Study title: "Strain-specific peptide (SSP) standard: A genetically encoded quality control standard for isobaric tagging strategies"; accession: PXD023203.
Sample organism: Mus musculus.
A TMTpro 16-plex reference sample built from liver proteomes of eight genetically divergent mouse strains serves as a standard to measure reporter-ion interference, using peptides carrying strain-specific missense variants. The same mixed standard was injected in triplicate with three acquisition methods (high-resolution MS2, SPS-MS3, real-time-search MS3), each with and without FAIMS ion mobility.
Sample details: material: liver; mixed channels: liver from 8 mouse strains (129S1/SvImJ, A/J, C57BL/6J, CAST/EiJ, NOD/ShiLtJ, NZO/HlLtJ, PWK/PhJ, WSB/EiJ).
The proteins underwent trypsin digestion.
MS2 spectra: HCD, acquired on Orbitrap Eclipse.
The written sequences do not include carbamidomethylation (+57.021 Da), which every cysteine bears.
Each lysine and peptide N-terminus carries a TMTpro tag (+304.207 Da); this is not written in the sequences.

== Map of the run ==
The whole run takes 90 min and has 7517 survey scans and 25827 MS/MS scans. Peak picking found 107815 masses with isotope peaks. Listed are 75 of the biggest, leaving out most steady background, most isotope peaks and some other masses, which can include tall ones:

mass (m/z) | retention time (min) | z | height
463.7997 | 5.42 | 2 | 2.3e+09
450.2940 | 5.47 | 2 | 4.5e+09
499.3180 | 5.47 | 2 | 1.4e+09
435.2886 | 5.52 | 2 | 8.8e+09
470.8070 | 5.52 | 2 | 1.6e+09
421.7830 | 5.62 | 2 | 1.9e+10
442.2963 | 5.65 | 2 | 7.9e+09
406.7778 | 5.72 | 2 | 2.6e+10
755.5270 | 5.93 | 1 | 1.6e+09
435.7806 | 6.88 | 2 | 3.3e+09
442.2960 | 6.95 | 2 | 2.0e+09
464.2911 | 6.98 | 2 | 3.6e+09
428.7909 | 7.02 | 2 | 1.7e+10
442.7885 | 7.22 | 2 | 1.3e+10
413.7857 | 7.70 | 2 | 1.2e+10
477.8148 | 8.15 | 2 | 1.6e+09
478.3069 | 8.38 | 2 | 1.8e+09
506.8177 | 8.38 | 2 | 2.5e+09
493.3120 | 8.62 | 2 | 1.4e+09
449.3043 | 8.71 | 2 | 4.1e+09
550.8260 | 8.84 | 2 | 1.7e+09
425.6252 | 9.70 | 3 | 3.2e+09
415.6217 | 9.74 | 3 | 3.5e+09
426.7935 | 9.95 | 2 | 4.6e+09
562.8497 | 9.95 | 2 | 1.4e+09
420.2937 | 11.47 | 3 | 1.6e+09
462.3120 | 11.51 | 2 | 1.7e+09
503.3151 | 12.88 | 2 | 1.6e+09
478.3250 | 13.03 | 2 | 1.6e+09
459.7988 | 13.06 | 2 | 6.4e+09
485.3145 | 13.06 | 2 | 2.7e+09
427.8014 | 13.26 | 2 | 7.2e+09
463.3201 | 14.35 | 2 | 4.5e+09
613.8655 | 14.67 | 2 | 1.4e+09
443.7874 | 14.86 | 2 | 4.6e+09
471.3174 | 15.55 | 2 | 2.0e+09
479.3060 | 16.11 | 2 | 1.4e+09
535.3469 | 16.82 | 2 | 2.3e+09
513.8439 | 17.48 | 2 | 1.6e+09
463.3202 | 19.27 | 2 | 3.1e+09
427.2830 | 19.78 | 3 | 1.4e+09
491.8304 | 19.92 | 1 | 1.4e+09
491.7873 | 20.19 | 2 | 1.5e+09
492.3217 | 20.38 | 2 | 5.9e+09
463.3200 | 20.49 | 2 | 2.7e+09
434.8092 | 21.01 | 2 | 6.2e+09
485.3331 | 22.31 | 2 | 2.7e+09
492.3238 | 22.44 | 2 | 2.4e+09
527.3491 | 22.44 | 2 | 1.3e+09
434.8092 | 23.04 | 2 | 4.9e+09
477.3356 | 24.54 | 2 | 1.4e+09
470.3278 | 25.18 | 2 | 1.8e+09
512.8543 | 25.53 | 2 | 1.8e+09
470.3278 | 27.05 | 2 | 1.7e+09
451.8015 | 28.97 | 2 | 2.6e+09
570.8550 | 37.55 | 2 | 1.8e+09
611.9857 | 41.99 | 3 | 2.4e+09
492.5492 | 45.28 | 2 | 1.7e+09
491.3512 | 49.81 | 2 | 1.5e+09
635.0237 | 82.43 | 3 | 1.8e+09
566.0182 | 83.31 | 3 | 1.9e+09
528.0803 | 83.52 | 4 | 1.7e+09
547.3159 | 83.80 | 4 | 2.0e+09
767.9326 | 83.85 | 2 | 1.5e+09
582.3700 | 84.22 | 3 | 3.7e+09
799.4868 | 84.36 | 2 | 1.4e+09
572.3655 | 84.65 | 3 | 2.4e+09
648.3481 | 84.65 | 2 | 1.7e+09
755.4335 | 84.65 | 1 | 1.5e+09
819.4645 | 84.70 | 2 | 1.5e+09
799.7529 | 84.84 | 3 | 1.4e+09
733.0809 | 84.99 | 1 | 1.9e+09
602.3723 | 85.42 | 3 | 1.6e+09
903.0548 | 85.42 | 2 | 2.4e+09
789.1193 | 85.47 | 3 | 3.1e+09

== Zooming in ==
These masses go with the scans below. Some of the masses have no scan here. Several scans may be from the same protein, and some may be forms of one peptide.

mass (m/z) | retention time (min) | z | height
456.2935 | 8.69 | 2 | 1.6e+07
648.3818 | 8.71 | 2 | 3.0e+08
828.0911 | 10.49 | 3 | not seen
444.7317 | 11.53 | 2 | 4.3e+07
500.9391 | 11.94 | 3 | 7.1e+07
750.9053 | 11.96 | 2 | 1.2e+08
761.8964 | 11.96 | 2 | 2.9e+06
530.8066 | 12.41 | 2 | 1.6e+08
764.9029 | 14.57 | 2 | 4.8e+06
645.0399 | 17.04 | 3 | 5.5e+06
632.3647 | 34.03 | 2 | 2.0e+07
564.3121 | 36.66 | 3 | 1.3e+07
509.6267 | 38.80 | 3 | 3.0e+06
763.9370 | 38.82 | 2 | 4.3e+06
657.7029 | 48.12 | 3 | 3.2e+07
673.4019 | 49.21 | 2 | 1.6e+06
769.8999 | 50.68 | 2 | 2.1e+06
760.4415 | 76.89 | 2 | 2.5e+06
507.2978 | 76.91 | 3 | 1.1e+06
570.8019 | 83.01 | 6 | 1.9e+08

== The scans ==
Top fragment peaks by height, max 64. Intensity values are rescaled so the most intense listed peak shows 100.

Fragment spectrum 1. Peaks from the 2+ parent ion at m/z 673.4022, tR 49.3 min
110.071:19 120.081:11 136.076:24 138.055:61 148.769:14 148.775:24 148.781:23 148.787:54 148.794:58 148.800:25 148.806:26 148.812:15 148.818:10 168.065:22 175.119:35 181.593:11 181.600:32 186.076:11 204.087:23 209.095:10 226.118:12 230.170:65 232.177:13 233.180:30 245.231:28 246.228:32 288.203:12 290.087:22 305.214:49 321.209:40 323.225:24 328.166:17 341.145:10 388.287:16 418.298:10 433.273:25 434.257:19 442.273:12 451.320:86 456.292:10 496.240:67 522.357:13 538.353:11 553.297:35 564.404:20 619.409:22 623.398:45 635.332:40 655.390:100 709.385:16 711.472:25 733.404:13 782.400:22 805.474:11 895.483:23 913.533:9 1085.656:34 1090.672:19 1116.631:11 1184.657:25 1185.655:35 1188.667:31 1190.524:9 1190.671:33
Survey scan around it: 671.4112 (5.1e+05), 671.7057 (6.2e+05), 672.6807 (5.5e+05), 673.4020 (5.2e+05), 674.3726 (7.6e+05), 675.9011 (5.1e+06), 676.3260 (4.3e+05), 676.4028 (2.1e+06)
Annotation:
y1	451.320
y2	538.353
b1	434.257
b4	709.385
b6	895.483
y3-H2O	619.409
F immonium	120.081
intact tag	305.214
Top candidate: EFGAVSK (prob. 65%)
Source protein: U3 small nucleolar RNA-associated protein 15 homolog (Utp15, Q8C7V3), if the peptide is right

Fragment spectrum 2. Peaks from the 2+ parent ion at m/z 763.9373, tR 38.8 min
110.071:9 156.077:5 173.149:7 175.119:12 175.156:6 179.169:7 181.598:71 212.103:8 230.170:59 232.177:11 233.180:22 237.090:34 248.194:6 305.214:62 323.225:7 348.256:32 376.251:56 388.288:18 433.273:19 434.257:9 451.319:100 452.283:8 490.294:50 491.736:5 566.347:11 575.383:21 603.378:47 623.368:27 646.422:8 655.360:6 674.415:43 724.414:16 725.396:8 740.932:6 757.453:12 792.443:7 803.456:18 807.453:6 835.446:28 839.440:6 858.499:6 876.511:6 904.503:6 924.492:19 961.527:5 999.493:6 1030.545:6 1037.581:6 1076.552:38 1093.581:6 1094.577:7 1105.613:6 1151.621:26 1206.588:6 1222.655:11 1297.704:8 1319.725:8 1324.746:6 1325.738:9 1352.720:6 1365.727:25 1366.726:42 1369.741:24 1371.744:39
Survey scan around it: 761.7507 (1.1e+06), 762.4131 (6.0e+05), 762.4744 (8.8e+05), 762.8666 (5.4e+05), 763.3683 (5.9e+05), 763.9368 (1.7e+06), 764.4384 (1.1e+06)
Annotation:
y1	451.319
y2	566.347
y3	623.368
y4	724.414
y6	924.492
y7	1037.581
y9	1151.621
b1	376.251
b2	433.273
b3	490.294
b4	603.378
b5	674.415
b6	803.456
b7	904.503
b8	961.527
b9	1076.552
y5-H2O	835.446
a1	348.256
a4	575.383
a5	646.422
a7	876.511
intact tag	305.214
Top candidate: AGGLAT[+27.9949]TGDK (prob. 90%)
Source protein: Fructose-1,6-bisphosphatase 1 (Fbp1, Q9QXD6)

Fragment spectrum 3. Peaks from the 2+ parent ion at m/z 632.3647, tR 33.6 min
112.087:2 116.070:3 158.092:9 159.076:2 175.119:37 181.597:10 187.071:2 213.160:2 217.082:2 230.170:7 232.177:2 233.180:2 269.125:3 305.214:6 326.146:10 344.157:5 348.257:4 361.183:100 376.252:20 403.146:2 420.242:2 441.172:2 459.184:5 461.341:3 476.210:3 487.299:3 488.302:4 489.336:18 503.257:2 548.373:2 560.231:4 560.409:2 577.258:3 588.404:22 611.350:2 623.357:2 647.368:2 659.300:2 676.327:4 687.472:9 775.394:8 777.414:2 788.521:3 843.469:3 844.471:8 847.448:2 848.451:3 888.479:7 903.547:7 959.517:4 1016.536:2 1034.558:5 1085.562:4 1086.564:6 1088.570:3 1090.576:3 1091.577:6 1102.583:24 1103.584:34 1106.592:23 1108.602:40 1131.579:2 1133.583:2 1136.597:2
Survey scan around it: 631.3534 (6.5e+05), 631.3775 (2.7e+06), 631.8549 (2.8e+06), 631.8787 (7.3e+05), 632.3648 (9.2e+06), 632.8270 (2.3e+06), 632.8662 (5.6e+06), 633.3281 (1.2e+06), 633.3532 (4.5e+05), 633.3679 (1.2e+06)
Annotation:
y1	175.119
y3	361.183
y4	476.210
y5	577.258
y6	676.327
y7	775.394
y8	888.479
b1	376.252
b2	489.336
b3	588.404
b4	687.472
b5	788.521
b6	903.547
y1-NH3	158.092
y3-NH3	344.157
y4-NH3	459.184
y5-NH3	560.231
y6-NH3	659.300
a1	348.257
a2	461.341
a3	560.409
precursor-H2O^2+	623.357
internal GE-CO	159.076
internal GE	187.071
internal IV	213.160
internal TD	217.082
internal TDGE	403.146
R-NH3 immonium	112.087
intact tag	305.214
Top candidate: AIVVTDGER (prob. 99%)
Source protein: NADP-dependent malic enzyme (Me1, P06801)

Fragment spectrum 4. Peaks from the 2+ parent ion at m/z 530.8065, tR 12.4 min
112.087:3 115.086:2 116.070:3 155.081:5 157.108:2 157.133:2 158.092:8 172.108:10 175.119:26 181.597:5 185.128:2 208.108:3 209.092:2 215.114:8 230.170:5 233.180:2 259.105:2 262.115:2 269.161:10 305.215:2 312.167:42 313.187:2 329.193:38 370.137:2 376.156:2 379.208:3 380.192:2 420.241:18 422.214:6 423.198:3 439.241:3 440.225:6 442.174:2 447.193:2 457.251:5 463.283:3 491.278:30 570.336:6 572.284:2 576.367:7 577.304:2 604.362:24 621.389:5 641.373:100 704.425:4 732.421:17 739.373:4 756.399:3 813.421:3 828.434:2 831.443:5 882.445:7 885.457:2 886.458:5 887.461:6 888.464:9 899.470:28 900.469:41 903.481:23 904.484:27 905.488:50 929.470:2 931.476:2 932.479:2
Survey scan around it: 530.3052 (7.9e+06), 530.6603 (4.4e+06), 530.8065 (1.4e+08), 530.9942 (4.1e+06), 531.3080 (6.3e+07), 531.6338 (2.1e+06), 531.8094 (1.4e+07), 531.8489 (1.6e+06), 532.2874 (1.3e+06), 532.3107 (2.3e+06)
Annotation:
y1	175.119
y3	329.193
y4	457.251
y5	570.336
y6	641.373
b1	420.241
b2	491.278
b3	604.362
b4	732.421
y1-H2O	157.108
y1-NH3	158.092
y2-NH3	215.114
y3-NH3	312.167
y4-H2O	439.241
y4-NH3	440.225
a2	463.283
a3	576.367
a4	704.425
internal PG	155.081
internal AL-CO	157.133
internal AL	185.128
internal ALQ	313.187
R-NH3 immonium	112.087
intact tag	305.215
Top candidate: DALQPGR (prob. 99%)
Source protein: Fructose-1,6-bisphosphatase 1 (Fbp1, Q9QXD6) (or a close relative)

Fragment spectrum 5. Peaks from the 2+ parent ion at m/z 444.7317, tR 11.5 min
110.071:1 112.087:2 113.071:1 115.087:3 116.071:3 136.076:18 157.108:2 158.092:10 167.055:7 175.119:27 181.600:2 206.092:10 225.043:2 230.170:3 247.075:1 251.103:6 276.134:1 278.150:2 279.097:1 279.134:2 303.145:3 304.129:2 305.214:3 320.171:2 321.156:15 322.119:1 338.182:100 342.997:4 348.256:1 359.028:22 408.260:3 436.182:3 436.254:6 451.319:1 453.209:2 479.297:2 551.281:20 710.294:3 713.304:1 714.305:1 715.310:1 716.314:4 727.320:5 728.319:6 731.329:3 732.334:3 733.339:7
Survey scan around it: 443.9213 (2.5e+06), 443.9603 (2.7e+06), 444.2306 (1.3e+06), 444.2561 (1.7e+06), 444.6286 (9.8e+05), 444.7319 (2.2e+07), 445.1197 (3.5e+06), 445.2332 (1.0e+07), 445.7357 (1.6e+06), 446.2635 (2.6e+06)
Annotation: none
Top candidate: no reliable match

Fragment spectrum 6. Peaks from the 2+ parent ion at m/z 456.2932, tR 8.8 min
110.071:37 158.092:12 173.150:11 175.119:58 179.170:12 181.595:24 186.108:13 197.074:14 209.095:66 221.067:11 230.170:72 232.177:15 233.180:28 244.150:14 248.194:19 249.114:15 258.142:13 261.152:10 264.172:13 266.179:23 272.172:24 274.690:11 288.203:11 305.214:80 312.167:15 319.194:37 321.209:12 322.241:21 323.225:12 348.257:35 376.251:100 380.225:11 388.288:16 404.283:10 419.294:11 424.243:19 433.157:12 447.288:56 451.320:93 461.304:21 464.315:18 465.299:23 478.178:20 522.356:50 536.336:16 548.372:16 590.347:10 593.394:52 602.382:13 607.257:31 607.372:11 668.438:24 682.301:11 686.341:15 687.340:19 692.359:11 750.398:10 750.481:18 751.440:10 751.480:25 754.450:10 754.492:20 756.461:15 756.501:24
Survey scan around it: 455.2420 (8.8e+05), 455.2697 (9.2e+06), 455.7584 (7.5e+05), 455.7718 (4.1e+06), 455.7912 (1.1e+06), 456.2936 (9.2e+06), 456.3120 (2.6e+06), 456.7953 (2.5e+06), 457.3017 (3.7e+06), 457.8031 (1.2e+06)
Annotation: none
Top candidate: unknown

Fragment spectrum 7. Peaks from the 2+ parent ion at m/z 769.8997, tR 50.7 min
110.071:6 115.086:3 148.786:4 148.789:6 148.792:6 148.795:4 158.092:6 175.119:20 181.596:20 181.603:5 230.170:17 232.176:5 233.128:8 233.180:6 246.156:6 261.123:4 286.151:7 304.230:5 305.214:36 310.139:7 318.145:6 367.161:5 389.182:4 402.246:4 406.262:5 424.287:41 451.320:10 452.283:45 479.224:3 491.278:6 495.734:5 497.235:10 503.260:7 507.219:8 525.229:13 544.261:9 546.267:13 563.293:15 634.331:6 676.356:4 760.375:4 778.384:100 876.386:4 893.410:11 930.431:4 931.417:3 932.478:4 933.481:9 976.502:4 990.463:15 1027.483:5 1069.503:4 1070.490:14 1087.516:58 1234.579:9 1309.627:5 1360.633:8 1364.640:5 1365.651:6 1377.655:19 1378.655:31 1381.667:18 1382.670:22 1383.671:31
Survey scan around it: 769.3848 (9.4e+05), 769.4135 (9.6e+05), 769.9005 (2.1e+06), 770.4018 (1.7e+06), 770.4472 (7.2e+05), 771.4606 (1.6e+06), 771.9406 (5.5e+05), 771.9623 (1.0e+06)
Annotation:
y1	175.119
y2	246.156
y5	563.293
y6	634.331
y8	778.384
y9	893.410
y10	990.463
y10^2+	495.734
y11	1087.516
y11^2+	544.261
b1	452.283
b7	976.502
y1-NH3	158.092
y3-NH3	286.151
y5-NH3	546.267
y8-H2O	760.375
y9-NH3	876.386
y11-H2O	1069.503
y11-NH3	1070.490
a1	424.287
internal PY-CO	233.128
internal PY	261.123
internal PPD	310.139
internal PYG	318.145
internal PPDG	367.161
internal APYG	389.182
internal PPDGSA	525.229
intact tag	305.214
Top candidate: FPPDGSAPYGAR (prob. 99%)
Source protein: Fructose-1,6-bisphosphatase 1 (Fbp1, Q9QXD6)

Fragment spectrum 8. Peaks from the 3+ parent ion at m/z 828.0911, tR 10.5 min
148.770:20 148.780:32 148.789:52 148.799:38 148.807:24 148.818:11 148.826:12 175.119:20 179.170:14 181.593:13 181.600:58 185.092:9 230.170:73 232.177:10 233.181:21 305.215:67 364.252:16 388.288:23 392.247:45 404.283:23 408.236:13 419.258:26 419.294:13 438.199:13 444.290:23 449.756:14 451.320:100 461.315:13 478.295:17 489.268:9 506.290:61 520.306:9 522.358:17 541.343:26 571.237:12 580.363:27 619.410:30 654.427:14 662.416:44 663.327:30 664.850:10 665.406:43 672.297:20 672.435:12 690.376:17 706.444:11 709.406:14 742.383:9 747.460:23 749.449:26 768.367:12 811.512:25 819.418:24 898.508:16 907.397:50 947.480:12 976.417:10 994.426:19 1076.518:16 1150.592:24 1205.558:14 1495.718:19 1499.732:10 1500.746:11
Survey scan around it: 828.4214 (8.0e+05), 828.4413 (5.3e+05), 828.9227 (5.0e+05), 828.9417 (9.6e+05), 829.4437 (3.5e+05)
Annotation:
y1	451.320
y2	522.358
y3	619.410
y4	706.444
b1	461.315
b4^2+	392.247
b5	898.508
b5^2+	449.756
b10^2+	664.850
b2-NH3	541.343
intact tag	305.215
Top candidate: RPPQDGSSAQNCSSSPAK (prob. 90%)
Source protein: Sodium- and chloride-dependent betaine transporter (Slc6a12, P31651)
Probably mixed in: SNPSEQEEK (2+, m/z 828.44): b2 506.290, y2 580.363, b4 690.376, y3 709.406, b5 819.418, b6 947.480, b7 1076.518, y7 1150.592, b8 1205.558

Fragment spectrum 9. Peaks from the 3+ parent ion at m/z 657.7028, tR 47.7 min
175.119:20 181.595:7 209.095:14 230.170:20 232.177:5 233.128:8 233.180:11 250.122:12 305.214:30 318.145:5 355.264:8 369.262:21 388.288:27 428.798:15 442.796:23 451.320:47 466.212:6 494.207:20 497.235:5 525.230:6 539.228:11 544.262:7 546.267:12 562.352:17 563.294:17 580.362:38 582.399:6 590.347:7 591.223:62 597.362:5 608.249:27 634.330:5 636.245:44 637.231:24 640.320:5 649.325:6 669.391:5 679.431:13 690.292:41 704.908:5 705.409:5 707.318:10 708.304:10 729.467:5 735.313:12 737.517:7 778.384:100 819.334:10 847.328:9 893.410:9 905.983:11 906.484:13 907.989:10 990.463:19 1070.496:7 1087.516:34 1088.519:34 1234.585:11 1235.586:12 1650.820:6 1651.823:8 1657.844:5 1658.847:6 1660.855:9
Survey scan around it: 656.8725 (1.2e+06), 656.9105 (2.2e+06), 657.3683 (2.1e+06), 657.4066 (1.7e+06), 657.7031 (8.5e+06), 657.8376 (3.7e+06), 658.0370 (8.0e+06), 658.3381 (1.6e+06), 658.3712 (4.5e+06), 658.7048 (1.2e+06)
Compared with scan 7, this peptide measures about 432.30 Da heavier. Shared peaks include scan 7's y1, y5, y6, y8, y9, y10, y11 and y11^2+.
Annotation:
y1	175.119
y5	563.294
y6	634.330
y8	778.384
y9	893.410
y10	990.463
y11	1087.516
y11^2+	544.262
y12	1234.585
b1	737.517
b1^2+	369.262
b2^2+	442.796
b5^2+	597.362
b7^2+	669.391
b8^2+	704.908
y5-NH3	546.267
y11-NH3	1070.496
internal PYG	318.145
internal PPDGSA	525.230
intact tag	305.214
b8^2+ 13C	705.409
y11 13C	1088.519
y12 13C	1235.586
Top candidate: KFPPDGSAPYGAR (prob. 99%)
Source protein: Fructose-1,6-bisphosphatase 1 (Fbp1, Q9QXD6)

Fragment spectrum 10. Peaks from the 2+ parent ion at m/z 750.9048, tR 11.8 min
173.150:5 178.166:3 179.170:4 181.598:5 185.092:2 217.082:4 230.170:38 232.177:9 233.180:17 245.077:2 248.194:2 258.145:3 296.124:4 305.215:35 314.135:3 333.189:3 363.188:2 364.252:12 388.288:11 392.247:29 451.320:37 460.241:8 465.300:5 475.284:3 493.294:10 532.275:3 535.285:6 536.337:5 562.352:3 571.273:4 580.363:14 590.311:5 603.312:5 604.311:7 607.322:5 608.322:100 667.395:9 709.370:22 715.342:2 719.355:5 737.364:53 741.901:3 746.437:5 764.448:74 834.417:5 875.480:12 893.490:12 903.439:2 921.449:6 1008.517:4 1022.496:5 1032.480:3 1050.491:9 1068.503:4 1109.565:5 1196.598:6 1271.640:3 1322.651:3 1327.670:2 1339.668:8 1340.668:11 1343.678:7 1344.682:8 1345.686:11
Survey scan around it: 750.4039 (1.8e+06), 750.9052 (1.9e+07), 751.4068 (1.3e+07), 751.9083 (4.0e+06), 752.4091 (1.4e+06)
Annotation:
y1	451.320
y2	580.363
y3	667.395
y4	764.448
y5	893.490
y6	1008.517
y7	1109.565
b1	392.247
b2	493.294
b3	608.322
b4	737.364
b5	834.417
b6	921.449
b7	1050.491
y2-H2O	562.352
y4-H2O	746.437
y5-H2O	875.480
b2-H2O	475.284
b3-H2O	590.311
b4-H2O	719.355
b6-H2O	903.439
b7-H2O	1032.480
a1	364.252
a2	465.300
a4	709.370
a7	1022.496
precursor-H2O^2+	741.901
internal PS	185.092
internal TD	217.082
internal DE	245.077
internal EPS-H2O	296.124
internal EPS	314.135
intact tag	305.215
Top candidate: STDEPSEK (prob. 99%)
Source protein: Fructose-1,6-bisphosphatase 1 (Fbp1, Q9QXD6)

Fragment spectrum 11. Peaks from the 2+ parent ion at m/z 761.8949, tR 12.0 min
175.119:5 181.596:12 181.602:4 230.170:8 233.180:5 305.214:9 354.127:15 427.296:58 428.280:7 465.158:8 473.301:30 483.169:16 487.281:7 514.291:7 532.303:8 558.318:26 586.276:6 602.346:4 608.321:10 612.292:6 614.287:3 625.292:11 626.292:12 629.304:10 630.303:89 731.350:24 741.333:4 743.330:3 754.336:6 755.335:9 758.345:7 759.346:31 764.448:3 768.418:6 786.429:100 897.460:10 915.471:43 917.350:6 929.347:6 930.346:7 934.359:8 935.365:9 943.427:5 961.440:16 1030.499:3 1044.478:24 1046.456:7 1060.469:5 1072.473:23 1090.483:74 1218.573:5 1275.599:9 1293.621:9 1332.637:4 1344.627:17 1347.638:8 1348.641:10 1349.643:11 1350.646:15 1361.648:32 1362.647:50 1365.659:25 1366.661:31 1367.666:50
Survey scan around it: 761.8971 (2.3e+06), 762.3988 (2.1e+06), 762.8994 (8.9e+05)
Annotation:
y4	764.448
y5	915.471
y6	1030.499
b3	608.321
b4	759.346
b6	943.427
b7	1072.473
y5-H2O	897.460
b4-H2O	741.333
a4	731.350
a7	1044.478
intact tag	305.214
Top candidate: STDEPSEK, carrying a sodium ion in place of a proton (+21.982 Da) at an undetermined site (prob. 40%)
Source protein: Fructose-1,6-bisphosphatase 1 (Fbp1, Q9QXD6), if the peptide is right

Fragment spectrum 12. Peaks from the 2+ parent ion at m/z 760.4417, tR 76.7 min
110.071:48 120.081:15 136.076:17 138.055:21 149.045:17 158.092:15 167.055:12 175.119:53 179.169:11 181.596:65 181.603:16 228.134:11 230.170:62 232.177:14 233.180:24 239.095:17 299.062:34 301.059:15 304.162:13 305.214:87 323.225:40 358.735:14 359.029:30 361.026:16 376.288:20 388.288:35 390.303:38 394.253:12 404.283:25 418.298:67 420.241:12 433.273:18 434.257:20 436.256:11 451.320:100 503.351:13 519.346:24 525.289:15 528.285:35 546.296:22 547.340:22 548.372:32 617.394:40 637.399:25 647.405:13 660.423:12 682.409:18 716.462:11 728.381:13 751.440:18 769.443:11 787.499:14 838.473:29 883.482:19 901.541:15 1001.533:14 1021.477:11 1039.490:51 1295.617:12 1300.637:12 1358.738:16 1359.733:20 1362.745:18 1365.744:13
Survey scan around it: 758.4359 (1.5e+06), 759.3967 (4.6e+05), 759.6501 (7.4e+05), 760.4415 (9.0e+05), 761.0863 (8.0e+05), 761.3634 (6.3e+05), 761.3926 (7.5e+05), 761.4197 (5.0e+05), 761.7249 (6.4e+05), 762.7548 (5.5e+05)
Annotation:
y1	451.320
y2	637.399
y3	751.440
y4	838.473
y5	1001.533
b1	418.298
b2	519.346
b3	682.409
b4	769.443
b5	883.482
a1	390.303
Y immonium	136.076
intact tag	305.214
Top candidate: LTYSNWK (prob. 99%)
Source protein: Mannose-binding protein A (Mbl1, P39039)
Probably mixed in: VVNVANLGAVPSSQDNVHR (3+, m/z 760.75): y1 175.119, b2 503.351, y4 525.289, b3 617.394, b4 716.462, b5 787.499, b6 901.541, y9 1039.490

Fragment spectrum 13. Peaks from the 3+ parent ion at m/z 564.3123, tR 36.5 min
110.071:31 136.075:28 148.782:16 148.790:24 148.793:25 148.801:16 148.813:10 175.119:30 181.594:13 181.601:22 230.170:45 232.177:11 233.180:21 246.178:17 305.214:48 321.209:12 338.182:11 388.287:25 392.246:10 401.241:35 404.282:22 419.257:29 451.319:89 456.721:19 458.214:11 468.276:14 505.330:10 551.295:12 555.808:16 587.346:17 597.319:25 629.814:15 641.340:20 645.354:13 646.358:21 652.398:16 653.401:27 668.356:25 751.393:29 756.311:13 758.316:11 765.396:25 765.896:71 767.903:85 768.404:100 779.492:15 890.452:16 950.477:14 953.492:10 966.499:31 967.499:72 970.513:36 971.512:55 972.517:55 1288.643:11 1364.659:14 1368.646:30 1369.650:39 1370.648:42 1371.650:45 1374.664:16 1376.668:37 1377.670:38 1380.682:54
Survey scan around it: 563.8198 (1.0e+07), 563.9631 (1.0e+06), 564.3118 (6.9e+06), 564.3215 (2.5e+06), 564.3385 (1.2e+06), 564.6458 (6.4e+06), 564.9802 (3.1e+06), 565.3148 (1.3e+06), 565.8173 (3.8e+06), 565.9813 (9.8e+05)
Annotation:
y1	451.319
y4	779.492
y7^2+	551.295
b1	404.282
y6-NH3	970.513
intact tag	305.214
Top candidate: VGENADSQIK plus a sodium ion in place of a proton (+21.982 Da), site not determined (prob. 40%)
Source protein: Histone H1.0 (H1-0, P10922), if the peptide is right

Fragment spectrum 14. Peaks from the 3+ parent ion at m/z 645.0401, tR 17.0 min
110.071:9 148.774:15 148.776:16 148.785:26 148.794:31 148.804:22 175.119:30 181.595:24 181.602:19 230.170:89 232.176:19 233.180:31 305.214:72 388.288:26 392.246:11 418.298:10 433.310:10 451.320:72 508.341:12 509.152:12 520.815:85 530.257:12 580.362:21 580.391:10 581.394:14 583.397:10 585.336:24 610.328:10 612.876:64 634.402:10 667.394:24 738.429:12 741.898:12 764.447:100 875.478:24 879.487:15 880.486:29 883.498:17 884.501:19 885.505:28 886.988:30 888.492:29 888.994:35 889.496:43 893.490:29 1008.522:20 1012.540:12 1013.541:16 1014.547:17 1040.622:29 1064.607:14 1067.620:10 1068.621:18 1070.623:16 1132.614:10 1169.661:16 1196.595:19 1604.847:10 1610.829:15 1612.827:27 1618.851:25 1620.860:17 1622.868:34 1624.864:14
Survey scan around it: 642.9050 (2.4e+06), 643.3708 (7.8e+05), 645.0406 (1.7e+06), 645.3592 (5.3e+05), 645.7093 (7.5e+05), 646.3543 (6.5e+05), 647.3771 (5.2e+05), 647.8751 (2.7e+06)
Against scan 10, this peptide measures about 432.30 Da heavier. Shared peaks include scan 10's y1, y2, y3, y4, y5 and y6. Moved by the same mass: scan 10's b3 to 1040.622 (b4 here), b4 to 1169.661 (b5 here).
Annotation:
y1	451.320
y2	580.362
y3	667.394
y4	764.447
y5	893.490
y6	1008.522
y8	1196.595
b4	1040.622
b4^2+	520.815
b5	1169.661
b5^2+	585.336
b8^2+	741.898
y1-H2O	433.310
y5-H2O	875.478
intact tag	305.214
Top candidate: KSTDEPSEK (prob. 99%)
Source protein: Fructose-1,6-bisphosphatase 1 (Fbp1, Q9QXD6)

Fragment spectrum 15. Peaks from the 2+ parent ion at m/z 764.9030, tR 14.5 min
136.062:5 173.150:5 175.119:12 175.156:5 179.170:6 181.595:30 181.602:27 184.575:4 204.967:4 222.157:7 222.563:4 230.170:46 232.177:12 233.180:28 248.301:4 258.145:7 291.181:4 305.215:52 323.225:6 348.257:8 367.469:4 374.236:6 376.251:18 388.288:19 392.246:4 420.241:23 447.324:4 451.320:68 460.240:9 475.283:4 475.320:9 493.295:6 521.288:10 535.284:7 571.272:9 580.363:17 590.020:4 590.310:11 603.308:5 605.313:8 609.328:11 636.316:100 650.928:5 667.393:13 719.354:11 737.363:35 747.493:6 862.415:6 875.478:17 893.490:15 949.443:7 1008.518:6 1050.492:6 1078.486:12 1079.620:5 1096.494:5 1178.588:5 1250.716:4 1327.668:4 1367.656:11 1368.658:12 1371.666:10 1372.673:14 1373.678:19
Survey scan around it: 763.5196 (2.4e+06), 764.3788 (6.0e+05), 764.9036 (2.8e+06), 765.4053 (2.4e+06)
Annotation:
y1	451.320
y2	580.363
y3	667.393
y5	893.490
y6	1008.518
b1	392.246
b2	521.288
b3	636.316
b5	862.415
b6	949.443
b7	1078.486
y5-H2O	875.478
a2	493.295
a7	1050.492
intact tag	305.215
Top candidate: ST[+27.9949]DEPSEK (prob. 50%); alternatively S[+27.9949]TDEPSEK (prob. 35%)
Localization is not certain.
Source protein: Fructose-1,6-bisphosphatase 1 (Fbp1, Q9QXD6)

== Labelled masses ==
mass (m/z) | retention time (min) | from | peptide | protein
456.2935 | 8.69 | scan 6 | not assigned | -
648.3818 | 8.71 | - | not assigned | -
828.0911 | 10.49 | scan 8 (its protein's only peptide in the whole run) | RPPQDGSSAQNCSSSPAK | Slc6a12 (rests on one peptide)
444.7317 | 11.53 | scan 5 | not assigned | -
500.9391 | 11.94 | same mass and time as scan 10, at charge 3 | STDEPSEK | Fbp1
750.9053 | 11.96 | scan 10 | STDEPSEK | Fbp1
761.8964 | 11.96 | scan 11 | STDEPSEK + a sodium ion in place of a proton (+21.982 Da) (site open) (only a guess) | Fbp1, if the peptide is right
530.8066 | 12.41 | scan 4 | DALQPGR | Fbp1 (or a close relative)
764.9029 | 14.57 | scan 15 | ST[+27.9949]DEPSEK (site uncertain) | Fbp1
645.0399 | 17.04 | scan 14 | KSTDEPSEK | Fbp1
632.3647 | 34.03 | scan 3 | AIVVTDGER | Me1
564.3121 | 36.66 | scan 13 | VGENADSQIK with a sodium ion in place of a proton (+21.982 Da); the site is not settled (only a guess) | H1-0, if the peptide is right
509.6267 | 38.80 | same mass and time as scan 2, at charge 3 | AGGLAT[+27.9949]TGDK | Fbp1
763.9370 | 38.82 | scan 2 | AGGLAT[+27.9949]TGDK | Fbp1
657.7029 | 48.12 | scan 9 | KFPPDGSAPYGAR | Fbp1
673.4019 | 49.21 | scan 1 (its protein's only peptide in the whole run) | EFGAVSK (uncertain) | Utp15, if the peptide is right (rests on one peptide)
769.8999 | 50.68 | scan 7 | FPPDGSAPYGAR | Fbp1
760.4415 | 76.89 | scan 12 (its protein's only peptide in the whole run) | LTYSNWK | Mbl1 (rests on one peptide)
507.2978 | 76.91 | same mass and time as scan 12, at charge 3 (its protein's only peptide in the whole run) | LTYSNWK | Mbl1 (rests on one peptide)
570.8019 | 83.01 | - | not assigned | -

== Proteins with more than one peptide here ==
- Scans 2, 4, 7, 9, 10, 14 and 15: 6 peptides of Fructose-1,6-bisphosphatase 1 (Fbp1, Q9QXD6). These scans cover residues 143-158, 232-244 and 292-301 of its 338 residues. 1 of the peptides could also come from a close relative. Scan 11 may belong here too.